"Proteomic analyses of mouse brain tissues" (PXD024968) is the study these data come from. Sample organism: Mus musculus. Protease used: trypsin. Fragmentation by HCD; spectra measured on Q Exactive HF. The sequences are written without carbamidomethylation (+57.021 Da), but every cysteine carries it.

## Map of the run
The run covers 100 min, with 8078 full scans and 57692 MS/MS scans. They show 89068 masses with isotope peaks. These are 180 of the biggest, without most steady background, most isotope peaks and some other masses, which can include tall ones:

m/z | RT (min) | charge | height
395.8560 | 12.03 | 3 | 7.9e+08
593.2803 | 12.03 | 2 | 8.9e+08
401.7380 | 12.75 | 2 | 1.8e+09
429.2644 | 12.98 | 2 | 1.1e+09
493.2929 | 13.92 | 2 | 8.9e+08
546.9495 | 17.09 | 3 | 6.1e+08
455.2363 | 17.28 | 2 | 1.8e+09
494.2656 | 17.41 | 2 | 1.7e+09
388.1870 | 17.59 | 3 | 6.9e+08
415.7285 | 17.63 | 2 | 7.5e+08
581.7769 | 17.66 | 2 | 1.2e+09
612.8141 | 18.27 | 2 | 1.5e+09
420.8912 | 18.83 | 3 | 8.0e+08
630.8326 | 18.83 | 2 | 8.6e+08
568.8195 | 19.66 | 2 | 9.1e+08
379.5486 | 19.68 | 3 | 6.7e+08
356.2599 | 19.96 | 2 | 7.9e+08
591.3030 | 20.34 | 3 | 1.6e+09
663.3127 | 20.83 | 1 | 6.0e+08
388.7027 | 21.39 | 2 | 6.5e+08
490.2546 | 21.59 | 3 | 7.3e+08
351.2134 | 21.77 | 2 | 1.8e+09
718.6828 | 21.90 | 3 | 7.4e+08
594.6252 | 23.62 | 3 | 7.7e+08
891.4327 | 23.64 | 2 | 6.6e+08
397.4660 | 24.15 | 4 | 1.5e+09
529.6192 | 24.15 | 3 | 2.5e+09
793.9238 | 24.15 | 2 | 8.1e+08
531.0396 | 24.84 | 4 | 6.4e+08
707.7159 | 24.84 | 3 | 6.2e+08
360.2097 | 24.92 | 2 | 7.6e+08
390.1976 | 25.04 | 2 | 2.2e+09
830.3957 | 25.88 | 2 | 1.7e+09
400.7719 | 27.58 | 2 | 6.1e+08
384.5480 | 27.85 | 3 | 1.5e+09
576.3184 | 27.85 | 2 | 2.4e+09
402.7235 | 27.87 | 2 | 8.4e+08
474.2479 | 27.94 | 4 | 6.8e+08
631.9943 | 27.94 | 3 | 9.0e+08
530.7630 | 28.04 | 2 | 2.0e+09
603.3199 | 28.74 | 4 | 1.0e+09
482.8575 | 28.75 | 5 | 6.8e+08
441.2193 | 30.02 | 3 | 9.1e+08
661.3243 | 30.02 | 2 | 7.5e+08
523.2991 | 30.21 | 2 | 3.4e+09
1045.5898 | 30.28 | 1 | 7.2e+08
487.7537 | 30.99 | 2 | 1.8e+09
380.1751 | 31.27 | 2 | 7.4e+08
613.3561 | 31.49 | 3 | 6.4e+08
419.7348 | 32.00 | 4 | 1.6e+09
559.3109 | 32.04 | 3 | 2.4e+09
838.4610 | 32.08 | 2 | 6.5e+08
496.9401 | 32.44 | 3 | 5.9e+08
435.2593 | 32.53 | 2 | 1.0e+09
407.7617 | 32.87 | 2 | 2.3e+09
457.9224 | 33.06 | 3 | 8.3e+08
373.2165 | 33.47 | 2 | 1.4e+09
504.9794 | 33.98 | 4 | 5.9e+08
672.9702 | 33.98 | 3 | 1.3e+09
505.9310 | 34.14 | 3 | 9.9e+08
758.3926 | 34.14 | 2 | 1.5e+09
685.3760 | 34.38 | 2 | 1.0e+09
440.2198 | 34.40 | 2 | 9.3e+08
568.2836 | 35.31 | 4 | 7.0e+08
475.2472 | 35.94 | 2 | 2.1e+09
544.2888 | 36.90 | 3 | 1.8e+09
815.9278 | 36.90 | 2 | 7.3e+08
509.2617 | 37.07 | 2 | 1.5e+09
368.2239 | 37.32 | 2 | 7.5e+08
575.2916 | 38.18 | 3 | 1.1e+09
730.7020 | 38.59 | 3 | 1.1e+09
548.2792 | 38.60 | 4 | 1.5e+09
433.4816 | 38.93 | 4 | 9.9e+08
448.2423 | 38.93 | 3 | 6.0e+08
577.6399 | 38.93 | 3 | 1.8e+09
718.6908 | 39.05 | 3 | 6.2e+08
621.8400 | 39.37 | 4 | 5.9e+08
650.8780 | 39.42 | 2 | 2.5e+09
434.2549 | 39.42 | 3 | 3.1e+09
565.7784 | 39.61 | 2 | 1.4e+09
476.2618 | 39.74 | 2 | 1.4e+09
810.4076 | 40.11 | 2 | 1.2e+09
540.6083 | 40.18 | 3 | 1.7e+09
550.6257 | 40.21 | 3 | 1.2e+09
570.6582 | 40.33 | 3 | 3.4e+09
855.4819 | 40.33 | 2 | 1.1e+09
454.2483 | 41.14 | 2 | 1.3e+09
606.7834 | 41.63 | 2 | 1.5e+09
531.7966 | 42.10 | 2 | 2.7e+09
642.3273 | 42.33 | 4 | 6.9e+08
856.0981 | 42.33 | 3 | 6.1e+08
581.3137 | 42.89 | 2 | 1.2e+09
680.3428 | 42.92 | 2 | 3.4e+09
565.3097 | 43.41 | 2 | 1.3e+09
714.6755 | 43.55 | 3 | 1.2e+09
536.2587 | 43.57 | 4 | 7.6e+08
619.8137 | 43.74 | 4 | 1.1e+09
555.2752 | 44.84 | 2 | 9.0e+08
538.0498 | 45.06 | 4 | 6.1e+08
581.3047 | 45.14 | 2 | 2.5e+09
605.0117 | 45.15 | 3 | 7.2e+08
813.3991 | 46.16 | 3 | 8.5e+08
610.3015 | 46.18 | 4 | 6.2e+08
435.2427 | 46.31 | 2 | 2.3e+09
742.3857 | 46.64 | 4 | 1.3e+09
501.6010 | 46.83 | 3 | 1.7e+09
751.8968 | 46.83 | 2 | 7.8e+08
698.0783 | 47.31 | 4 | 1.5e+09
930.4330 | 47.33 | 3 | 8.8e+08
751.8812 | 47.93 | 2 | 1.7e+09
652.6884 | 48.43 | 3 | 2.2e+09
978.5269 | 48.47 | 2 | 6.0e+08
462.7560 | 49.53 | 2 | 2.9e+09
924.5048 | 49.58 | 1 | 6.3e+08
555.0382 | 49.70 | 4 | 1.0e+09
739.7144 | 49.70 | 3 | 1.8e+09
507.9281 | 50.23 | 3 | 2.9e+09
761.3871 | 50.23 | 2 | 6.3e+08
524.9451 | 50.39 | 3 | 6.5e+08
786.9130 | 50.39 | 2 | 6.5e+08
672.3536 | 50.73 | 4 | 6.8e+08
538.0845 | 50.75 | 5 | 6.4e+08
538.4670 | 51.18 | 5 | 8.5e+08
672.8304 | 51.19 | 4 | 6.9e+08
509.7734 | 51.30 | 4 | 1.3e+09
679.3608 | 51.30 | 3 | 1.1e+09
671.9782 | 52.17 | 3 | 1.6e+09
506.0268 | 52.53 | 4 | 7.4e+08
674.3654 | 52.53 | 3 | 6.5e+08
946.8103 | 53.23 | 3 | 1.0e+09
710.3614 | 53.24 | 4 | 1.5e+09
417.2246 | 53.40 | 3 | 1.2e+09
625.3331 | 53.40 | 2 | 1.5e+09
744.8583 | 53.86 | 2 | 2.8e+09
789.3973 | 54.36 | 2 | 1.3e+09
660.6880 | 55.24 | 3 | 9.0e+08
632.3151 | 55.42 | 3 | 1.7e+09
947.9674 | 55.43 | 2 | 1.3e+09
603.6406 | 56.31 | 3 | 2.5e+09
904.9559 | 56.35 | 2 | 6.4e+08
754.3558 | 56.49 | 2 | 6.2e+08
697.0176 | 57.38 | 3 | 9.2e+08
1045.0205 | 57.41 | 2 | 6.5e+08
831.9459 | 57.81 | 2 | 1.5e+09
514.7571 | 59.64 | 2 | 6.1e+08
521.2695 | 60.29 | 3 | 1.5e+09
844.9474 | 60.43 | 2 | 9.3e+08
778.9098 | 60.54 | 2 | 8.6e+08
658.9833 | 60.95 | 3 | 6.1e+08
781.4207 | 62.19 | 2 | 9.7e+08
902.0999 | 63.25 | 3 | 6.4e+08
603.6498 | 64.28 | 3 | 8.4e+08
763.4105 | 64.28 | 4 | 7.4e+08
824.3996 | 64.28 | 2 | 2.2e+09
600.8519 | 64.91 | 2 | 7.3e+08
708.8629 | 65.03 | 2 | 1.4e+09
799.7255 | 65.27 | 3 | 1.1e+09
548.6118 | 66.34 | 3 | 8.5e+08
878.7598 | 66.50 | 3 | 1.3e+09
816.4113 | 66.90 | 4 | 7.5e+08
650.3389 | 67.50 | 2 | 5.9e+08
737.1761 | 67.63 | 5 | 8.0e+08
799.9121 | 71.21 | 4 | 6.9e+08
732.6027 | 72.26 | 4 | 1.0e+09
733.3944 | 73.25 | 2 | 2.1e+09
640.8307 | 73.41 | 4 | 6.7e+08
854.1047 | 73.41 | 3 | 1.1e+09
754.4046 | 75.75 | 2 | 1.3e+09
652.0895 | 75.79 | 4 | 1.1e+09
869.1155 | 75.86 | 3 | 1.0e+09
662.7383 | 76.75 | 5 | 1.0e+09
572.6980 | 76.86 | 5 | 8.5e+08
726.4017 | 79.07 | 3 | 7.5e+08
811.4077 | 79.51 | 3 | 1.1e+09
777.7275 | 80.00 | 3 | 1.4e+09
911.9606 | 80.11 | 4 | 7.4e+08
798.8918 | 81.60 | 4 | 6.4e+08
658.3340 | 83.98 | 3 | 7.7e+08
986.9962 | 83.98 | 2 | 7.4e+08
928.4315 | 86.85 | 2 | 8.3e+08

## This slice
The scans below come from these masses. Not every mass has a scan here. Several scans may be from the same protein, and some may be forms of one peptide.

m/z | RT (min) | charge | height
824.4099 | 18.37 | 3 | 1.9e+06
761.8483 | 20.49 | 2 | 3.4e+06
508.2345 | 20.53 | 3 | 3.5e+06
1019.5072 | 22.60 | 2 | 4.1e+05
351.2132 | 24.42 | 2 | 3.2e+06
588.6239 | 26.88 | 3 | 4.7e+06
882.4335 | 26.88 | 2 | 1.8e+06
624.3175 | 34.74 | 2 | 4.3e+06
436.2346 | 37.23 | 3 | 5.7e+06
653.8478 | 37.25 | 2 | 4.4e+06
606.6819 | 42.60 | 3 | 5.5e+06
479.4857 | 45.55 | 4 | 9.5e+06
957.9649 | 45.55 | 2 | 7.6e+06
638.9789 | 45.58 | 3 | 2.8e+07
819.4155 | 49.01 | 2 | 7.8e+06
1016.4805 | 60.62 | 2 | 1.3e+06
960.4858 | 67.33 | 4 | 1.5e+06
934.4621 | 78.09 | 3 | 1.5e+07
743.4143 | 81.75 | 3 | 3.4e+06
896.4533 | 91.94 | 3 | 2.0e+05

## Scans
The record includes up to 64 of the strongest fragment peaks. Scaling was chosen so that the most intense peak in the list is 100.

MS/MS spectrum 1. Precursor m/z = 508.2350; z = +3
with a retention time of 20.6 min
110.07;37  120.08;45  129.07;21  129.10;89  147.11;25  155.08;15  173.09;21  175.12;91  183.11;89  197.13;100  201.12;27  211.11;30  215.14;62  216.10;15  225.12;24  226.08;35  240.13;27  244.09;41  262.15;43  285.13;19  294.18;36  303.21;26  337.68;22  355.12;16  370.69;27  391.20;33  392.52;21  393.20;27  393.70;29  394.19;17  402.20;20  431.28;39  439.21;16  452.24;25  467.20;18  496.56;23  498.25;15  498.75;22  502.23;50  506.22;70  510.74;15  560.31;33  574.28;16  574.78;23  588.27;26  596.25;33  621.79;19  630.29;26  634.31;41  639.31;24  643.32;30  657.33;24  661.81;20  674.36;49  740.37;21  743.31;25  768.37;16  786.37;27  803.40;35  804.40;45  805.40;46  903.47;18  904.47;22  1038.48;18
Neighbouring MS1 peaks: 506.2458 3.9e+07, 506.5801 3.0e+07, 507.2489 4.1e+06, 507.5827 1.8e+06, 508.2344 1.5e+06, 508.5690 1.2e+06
Shortlist:
  EAFHEFQKDESR [confident, 99%]
From: Phosphorylase b kinase regulatory subunit beta (Phkb, Q7TSH2)
Ion assignments:
H immonium	110.07
F immonium	120.08
a2	173.09
y1	175.12
y2	262.15
y9^3	392.52
b4-18	467.20
precursor-18^3	502.23
y4	506.22
y8-18^2	510.74
y9^2	588.27
b5-18	596.25
y5	634.31
y10^2	661.81
b6-18	743.31
y8	1038.48

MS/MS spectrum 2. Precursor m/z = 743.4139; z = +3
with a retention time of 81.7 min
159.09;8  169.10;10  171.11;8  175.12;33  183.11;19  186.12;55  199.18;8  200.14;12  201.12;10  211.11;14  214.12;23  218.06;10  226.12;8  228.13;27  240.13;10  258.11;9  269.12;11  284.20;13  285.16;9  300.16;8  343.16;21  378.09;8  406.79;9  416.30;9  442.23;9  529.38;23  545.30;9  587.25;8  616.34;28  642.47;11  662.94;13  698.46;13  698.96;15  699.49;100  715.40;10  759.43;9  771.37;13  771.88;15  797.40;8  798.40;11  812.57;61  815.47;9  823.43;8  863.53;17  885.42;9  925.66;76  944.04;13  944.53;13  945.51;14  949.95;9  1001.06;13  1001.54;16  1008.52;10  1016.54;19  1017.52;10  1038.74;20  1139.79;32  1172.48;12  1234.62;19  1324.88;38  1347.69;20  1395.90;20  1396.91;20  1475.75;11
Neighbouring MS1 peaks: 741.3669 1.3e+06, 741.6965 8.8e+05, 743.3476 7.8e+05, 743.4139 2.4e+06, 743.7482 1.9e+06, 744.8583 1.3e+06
Shortlist:
  LNDCGCLAGQTILLGILLKR [confident, 99%]
From: Phosphorylase b kinase regulatory subunit beta (Phkb, Q7TSH2)
Ion assignments:
int. LG	171.11
y1	175.12
a2	200.14
b2-17	211.11
int. CG	218.06
b2	228.13
int. LLG	284.20
b3	343.16
int. CGC	378.09
y7^2	406.79
y3	416.30
y4	529.38
y5	642.47
y12^2	662.94
y13^2	698.46
y13^2 isotope	698.96
y6	699.49
y7	812.57
y16^2	863.53
y8	925.66
y18^2	1001.06
y9	1038.74
y10	1139.79
b11-18	1172.48
y12	1324.88
y13	1395.90
y13 isotope	1396.91

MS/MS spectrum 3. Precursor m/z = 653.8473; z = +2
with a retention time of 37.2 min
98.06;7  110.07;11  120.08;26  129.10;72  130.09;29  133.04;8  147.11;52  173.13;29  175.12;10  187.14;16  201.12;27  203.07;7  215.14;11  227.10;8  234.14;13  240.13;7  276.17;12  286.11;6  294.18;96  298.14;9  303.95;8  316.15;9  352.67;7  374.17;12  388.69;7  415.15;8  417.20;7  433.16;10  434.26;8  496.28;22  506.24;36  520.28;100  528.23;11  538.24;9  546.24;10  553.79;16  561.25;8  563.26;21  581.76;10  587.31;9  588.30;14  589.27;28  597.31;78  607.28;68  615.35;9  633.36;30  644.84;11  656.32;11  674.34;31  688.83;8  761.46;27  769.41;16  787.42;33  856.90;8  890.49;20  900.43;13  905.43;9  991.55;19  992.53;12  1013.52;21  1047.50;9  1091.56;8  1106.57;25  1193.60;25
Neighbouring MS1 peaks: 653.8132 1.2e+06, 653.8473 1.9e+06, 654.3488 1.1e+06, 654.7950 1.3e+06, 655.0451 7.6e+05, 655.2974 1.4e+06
Shortlist:
  ISDTEKLPEFK [confident, 99%]
From: Phosphorylase b kinase regulatory subunit beta (Phkb, Q7TSH2)
Ion assignments:
F immonium	120.08
y1-18	129.10
y1-17	130.09
y1	147.11
a2	173.13
b2	201.12
int. SD	203.07
int. PE	227.10
y2-18	276.17
y2	294.18
b3-18	298.14
b3	316.15
int. PEF	374.17
b4	417.20
int. SDTE	433.16
y8^2	496.28
y4	520.28
b5-18	528.23
b5	546.24
y9^2	553.79
y10-18^2	588.30
y10^2	597.31
y5-18	615.35
y5	633.36
precursor-18^2	644.84
b6-18	656.32
b6	674.34
y6	761.46
b7-18	769.41
b7	787.42
y7	890.49
y8	991.55
b9	1013.52
y9	1106.57
y10	1193.60

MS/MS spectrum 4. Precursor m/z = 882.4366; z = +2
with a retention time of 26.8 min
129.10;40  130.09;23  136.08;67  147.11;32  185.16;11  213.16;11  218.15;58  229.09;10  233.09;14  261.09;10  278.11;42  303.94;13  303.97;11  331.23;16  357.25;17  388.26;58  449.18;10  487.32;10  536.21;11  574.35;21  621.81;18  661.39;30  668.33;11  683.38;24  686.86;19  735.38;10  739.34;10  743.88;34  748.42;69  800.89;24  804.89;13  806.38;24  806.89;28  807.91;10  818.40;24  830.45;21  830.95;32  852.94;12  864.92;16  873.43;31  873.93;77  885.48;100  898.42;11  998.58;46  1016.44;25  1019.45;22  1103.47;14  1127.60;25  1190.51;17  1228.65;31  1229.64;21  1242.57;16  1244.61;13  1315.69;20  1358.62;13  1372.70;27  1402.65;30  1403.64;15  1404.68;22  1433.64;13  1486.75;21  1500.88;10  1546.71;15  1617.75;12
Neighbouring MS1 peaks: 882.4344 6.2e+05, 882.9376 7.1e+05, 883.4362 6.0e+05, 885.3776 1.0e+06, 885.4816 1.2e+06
Shortlist:
  YNNGSTELHSSSVGLAK [confident, 99%]
From: Phosphorylase b kinase regulatory subunit beta (Phkb, Q7TSH2)
Ion assignments:
y1-18	129.10
y1-17	130.09
Y immonium	136.08
y1	147.11
y2	218.15
int. NN	229.09
b2-17	261.09
b2	278.11
y3	331.23
y4	388.26
b4	449.18
y5	487.32
b5	536.21
y6	574.35
y7	661.39
y14^2	686.86
y15^2	743.88
y8	748.42
y16^2	800.89
precursor-18^2	873.43
y9	885.48
b9	1016.44
b10	1103.47
y11	1127.60
b11	1190.51
y12	1228.65
y13	1315.69
y14	1372.70
b14	1433.64
y15	1486.75
b15	1546.71
b16	1617.75

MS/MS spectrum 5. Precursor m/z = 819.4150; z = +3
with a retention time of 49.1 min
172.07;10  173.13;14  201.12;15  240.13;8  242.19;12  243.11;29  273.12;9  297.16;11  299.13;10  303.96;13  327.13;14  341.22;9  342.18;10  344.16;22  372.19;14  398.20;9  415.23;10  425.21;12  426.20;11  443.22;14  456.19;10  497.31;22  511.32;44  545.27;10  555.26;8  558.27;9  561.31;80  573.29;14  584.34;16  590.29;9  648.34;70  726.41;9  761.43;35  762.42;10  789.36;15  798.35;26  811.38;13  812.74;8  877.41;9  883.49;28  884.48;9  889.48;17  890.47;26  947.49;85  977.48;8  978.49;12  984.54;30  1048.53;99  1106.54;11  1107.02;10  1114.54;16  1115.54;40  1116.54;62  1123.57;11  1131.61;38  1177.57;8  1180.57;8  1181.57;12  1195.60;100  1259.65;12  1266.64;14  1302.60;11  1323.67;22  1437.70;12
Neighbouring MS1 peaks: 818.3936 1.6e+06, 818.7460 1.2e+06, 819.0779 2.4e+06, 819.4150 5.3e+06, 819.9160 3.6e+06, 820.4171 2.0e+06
Shortlist:
  LKEIEKQDDMTSFYNTPPLGK picked at isotope +2 [probable, 85%]
From: Phosphorylase b kinase regulatory subunit beta (Phkb, Q7TSH2)
Ion assignments:
b2	242.19
y5	511.32
y7	726.41
precursor-18^3	812.74
y8	889.48
y8 isotope	890.47
b8	984.54
y10-17	1106.54
y19^2	1107.02
y10	1123.57

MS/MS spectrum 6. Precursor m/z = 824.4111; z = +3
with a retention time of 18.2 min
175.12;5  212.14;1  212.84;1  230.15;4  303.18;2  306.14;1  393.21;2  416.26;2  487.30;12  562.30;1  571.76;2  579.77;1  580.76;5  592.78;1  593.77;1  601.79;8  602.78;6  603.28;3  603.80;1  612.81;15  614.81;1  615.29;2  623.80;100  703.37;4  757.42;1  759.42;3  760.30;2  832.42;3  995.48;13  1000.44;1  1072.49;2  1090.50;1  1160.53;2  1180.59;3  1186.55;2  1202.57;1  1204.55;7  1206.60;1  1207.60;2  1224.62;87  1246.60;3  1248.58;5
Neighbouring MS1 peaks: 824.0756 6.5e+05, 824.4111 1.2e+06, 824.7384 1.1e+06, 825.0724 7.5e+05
Shortlist: unknown

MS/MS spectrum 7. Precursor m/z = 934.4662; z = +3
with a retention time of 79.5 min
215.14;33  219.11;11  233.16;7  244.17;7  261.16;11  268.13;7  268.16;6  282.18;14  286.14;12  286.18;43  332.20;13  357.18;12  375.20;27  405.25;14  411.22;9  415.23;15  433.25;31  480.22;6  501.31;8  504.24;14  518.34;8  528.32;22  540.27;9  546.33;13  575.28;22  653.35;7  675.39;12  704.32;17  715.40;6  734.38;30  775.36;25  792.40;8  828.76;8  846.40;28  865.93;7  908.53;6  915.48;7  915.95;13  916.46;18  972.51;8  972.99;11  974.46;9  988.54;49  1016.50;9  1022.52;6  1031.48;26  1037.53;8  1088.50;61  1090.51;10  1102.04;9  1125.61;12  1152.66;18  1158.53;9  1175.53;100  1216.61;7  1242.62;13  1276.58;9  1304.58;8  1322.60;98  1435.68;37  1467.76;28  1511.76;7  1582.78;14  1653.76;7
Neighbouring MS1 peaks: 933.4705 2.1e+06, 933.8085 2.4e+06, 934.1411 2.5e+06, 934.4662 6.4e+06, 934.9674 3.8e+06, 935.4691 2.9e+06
Shortlist:
  QSVSEFAERLADPIKICSSAAETYK picked at isotope +1 [possible, 50%]
From: Nesprin-1 (Syne1, Q6ZWR6), if the peptide is right
Ion assignments:
y3	411.22
y4	540.27
y13^2	734.38
b17^2	972.99
b18^2	1016.50
y13	1467.76
y14	1582.78

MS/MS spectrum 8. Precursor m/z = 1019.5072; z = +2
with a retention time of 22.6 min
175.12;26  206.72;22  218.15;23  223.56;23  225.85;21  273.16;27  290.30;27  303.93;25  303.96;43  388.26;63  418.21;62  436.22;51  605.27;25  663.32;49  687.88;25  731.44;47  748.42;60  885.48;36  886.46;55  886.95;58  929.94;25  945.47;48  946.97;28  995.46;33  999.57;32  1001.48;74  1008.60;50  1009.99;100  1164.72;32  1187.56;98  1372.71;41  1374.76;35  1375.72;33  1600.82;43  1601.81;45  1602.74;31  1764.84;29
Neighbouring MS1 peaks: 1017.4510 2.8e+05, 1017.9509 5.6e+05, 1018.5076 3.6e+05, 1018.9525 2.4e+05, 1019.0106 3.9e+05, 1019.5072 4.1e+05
Shortlist:
  GSKYNN[Deamidated]GSTELHSSSVGLAK picked at isotope +1 [probable, 85%]
From: Phosphorylase b kinase regulatory subunit beta (Phkb, Q7TSH2)
Ion assignments:
y2	218.15
b3	273.16
y4	388.26
b4-18	418.21
b4	436.22
y8	748.42
y9	885.48
y18^2	946.97
precursor-18^2	1009.99
y14	1372.71
y17	1764.84

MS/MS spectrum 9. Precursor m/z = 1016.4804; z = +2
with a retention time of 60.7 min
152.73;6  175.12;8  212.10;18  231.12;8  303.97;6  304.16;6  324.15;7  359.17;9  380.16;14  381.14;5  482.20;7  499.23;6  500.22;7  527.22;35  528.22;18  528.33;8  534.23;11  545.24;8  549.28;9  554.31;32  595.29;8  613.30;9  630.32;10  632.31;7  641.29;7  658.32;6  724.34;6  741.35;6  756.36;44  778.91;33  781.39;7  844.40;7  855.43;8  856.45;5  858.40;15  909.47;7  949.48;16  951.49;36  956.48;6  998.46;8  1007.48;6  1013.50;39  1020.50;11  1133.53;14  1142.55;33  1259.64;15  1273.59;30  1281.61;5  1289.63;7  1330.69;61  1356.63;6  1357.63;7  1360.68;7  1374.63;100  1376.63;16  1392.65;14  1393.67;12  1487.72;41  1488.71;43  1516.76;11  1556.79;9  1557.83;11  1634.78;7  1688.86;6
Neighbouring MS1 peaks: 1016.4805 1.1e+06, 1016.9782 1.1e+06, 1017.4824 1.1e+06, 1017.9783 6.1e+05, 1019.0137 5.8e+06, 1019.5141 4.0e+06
Shortlist:
  EGPNFITMEGTVSDHIER [confident, 99%]
From: Phosphorylase b kinase regulatory subunit beta (Phkb, Q7TSH2)
Ion assignments:
y1	175.12
int. PN	212.10
y2	304.16
int. PNF	359.17
b4-18	380.16
b4-17	381.14
b5-18	527.22
b5-17	528.22
b5	545.24
y4	554.31
a6	630.32
b6-17	641.29
b6	658.32
b7-18	741.35
y6	756.36
y7	855.43
y8	956.48
y9	1013.50
y10	1142.55
y11	1273.59
y12-18	1356.63
y12-18 isotope	1357.63
y12	1374.63
y13	1487.72
y13 isotope	1488.71
y14	1634.78

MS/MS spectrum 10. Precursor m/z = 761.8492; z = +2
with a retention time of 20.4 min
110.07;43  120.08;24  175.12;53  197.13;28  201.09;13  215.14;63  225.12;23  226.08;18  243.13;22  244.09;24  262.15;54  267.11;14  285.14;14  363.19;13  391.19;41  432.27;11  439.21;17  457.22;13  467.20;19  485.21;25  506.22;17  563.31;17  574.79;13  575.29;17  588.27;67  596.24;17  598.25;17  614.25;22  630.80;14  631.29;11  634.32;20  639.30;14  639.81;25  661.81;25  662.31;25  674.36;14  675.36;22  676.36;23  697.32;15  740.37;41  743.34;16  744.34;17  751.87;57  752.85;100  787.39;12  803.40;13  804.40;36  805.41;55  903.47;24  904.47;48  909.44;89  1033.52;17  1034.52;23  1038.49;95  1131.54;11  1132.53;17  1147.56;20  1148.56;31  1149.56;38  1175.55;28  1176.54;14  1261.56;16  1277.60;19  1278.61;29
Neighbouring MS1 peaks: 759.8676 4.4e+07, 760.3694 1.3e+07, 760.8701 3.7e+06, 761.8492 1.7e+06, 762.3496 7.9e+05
The same neutral mass as scan 1, in a different charge state and at about the same time. Shared peaks include that scan's y1, y2, y4, y5, y8, y9^2 and y10^2.
Shortlist:
  EAFHEFQKDESR [confident, 99%]
From: Phosphorylase b kinase regulatory subunit beta (Phkb, Q7TSH2)
Ion assignments:
H immonium	110.07
F immonium	120.08
y1	175.12
b2	201.09
y2	262.15
int. HE	267.11
int. FH	285.14
y3	391.19
a4	457.22
b4-18	467.20
b4	485.21
y4	506.22
y9^2	588.27
b5-18	596.24
b5	614.25
y5	634.32
y10^2	661.81
y10^2 isotope	662.31
y11^2	697.32
precursor-18^2	752.85
y7	909.44
y8	1038.49
y9	1175.55
b10	1261.56

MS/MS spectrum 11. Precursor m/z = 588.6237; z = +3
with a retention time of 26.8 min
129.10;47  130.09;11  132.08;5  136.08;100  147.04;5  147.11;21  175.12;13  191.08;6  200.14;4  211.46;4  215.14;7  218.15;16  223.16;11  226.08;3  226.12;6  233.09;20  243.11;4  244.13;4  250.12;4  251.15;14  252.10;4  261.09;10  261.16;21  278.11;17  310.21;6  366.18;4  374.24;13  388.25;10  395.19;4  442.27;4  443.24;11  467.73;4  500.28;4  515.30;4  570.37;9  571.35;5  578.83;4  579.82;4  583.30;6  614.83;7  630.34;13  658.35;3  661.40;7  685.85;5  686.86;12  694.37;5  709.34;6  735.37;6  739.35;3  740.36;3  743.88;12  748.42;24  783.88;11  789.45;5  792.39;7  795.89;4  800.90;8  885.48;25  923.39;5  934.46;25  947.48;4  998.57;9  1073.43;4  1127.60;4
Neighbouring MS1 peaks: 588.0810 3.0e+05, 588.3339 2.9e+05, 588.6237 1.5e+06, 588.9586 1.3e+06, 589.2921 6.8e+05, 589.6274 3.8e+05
The same neutral mass as scan 4, in a different charge state and at about the same time. Shared peaks include scan 4's y4, y7, y8, y9, y11, y14^2, y15^2 and y16^2.
Shortlist:
  YNNGSTELHSSSVGLAK [confident, 99%]
From: Phosphorylase b kinase regulatory subunit beta (Phkb, Q7TSH2)
Ion assignments:
y1-18	129.10
y1-17	130.09
Y immonium	136.08
y1	147.11
y2-18	200.14
y2	218.15
int. LH-28	223.16
int. SVG-18	226.12
int. SVG	244.13
a2	250.12
int. LH	251.15
b2-17	261.09
b2	278.11
y4	388.25
y9^2	443.24
y12^2	614.83
y13^2	658.35
y7	661.40
y14^2	686.86
y15-17^2	735.37
y15^2	743.88
y8	748.42
y16-17^2	792.39
y16^2	800.90
y9	885.48
y10	998.57
y11	1127.60

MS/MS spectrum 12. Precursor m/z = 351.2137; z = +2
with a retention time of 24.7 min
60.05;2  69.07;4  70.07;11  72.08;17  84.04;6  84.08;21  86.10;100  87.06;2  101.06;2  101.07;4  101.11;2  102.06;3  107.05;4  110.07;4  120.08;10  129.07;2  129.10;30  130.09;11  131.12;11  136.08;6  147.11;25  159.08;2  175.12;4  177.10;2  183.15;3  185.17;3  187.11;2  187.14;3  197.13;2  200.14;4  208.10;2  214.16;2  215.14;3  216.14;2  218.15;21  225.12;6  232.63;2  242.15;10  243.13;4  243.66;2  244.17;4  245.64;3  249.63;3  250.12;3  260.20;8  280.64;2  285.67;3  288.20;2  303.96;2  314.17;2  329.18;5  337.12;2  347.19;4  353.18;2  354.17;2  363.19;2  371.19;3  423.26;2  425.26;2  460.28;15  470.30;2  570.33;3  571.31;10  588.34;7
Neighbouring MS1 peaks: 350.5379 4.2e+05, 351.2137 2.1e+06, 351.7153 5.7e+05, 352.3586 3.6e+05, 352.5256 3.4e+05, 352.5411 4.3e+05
Shortlist:
  VAALEAK [probable, 95%]
From: Myosin-11 (Myh11, O08638) (or a close relative)
Ion assignments:
V immonium	72.08
E-18 immonium	84.04
K-17 immonium	84.08
L/I immonium	86.10
K immonium	101.11
E immonium	102.06
y1-18	129.10
y1-17	130.09
y1	147.11
y2-18	200.14
a3	214.16
int. LE-28	215.14
y2	218.15
int. LE-18	225.12
b3	242.15
int. LE	243.13
int. ALE	314.17
y3-18	329.18
y3	347.19
y4	460.28

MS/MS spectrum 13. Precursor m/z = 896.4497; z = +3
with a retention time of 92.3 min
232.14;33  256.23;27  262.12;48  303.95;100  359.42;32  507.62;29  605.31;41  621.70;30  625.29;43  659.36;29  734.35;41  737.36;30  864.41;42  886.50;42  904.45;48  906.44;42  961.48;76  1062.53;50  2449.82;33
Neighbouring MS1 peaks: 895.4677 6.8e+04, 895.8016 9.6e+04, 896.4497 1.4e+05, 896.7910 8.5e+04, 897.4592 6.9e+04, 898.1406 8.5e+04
Shortlist:
  TCKTAQASLKTYQNEVTGLCAQGR picked at isotope +2 [possible, 55%]
From: Nesprin-1 (Syne1, Q6ZWR6), if the peptide is right
Ion assignments:
y2	232.14
b9	961.48
y19^2	1062.53

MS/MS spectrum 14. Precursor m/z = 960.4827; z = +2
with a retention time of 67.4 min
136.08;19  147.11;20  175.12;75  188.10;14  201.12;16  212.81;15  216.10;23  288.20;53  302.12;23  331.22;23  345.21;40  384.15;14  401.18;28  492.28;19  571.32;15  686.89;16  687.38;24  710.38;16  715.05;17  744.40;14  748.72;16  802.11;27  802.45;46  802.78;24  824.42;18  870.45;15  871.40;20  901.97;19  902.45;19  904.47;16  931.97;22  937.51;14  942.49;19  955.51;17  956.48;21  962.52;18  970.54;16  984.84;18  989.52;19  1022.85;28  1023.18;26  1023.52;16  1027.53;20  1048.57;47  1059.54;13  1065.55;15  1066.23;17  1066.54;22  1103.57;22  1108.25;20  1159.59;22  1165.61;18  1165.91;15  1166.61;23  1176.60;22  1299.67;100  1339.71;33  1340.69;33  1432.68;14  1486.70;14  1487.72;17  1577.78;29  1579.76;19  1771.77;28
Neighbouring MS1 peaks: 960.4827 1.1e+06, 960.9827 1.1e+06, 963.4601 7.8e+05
Shortlist:
  STMLM[Oxidation]YQSPTTGLFPTK picked at isotope +1 [possible, 55%]
From: Phosphorylase b kinase regulatory subunit beta (Phkb, Q7TSH2), if the peptide is right
Ion assignments:
Y immonium	136.08
y1	147.11
b3-18	302.12
y3	345.21
y4	492.28
y10	1048.57
y11-17	1159.59
y12	1339.71
y13	1486.70

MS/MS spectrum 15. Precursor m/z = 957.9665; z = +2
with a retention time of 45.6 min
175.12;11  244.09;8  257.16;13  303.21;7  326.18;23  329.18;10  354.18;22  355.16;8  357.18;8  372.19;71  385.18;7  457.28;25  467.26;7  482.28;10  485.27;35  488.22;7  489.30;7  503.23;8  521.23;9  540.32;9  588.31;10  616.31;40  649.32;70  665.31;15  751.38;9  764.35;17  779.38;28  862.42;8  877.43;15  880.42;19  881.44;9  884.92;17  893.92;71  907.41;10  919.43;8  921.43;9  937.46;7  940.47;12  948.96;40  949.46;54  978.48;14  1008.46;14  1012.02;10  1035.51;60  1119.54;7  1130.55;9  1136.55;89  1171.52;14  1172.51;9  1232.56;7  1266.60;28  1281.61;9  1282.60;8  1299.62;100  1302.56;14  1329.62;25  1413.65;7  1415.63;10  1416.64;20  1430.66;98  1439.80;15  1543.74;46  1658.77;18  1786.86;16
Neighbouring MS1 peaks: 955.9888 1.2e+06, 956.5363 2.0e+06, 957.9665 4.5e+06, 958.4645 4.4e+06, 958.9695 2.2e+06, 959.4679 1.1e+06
Shortlist:
  KGADIMYTGTLDCWRK [confident, 99%]
From: ADP/ATP translocase 1 (Slc25a4, P48962)
Ion assignments:
int. GAD	244.09
b3	257.16
y2	303.21
b4-18	354.18
b4-17	355.16
int. GADI	357.18
b4	372.19
a5	457.28
b5-18	467.26
b5	485.27
y3	489.30
b6	616.31
y4	649.32
a7	751.38
y5	764.35
b7	779.38
b8-18	862.42
y6	877.43
b8	880.42
b15^2	884.92
y15^2	893.92
b9-18	919.43
precursor-18^2	948.96
precursor-17^2	949.46
y7	978.48
y8	1035.51
y9	1136.55
b12	1266.60
y10-18	1281.61
y10-17	1282.60
y10	1299.62
y11	1430.66
y12	1543.74
y13	1658.77

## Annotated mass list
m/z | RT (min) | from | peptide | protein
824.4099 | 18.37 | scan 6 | unknown | -
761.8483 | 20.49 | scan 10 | EAFHEFQKDESR | Phkb
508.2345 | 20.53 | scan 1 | EAFHEFQKDESR | Phkb
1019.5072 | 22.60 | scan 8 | GSKYNN[Deamidated]GSTELHSSSVGLAK picked at isotope +1 | Phkb
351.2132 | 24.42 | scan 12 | VAALEAK | Myh11 (or a close relative)
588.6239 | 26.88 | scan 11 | YNNGSTELHSSSVGLAK | Phkb
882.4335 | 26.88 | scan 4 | YNNGSTELHSSSVGLAK | Phkb
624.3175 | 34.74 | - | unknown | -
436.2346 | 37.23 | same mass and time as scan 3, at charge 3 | ISDTEKLPEFK | Phkb
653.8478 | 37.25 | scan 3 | ISDTEKLPEFK | Phkb
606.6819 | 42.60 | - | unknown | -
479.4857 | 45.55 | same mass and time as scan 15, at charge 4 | KGADIMYTGTLDCWRK | Slc25a4
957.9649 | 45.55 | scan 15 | KGADIMYTGTLDCWRK | Slc25a4
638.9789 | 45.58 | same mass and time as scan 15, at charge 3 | KGADIMYTGTLDCWRK | Slc25a4
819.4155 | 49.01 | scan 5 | LKEIEKQDDMTSFYNTPPLGK picked at isotope +2 | Phkb
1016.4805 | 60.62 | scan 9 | EGPNFITMEGTVSDHIER | Phkb
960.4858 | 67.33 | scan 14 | STMLM[Oxidation]YQSPTTGLFPTK picked at isotope +1 (uncertain) | Phkb, if the peptide is right
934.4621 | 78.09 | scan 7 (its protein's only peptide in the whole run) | QSVSEFAERLADPIKICSSAAETYK picked at isotope +1 (only a guess) | Syne1, if the peptide is right (rests on one peptide)
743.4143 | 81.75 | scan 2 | LNDCGCLAGQTILLGILLKR | Phkb
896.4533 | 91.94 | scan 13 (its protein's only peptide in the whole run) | TCKTAQASLKTYQNEVTGLCAQGR picked at isotope +2 (uncertain) | Syne1, if the peptide is right (rests on one peptide)

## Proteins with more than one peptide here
- Scans 1, 2, 3, 4, 5, 8, 9, 10 and 11: 7 peptides of Phosphorylase b kinase regulatory subunit beta (Phkb, Q7TSH2). These scans cover residues 216-235, 665-675, 723-760 and 1022-1054 of its 1085 residues. Scan 14 may belong here too.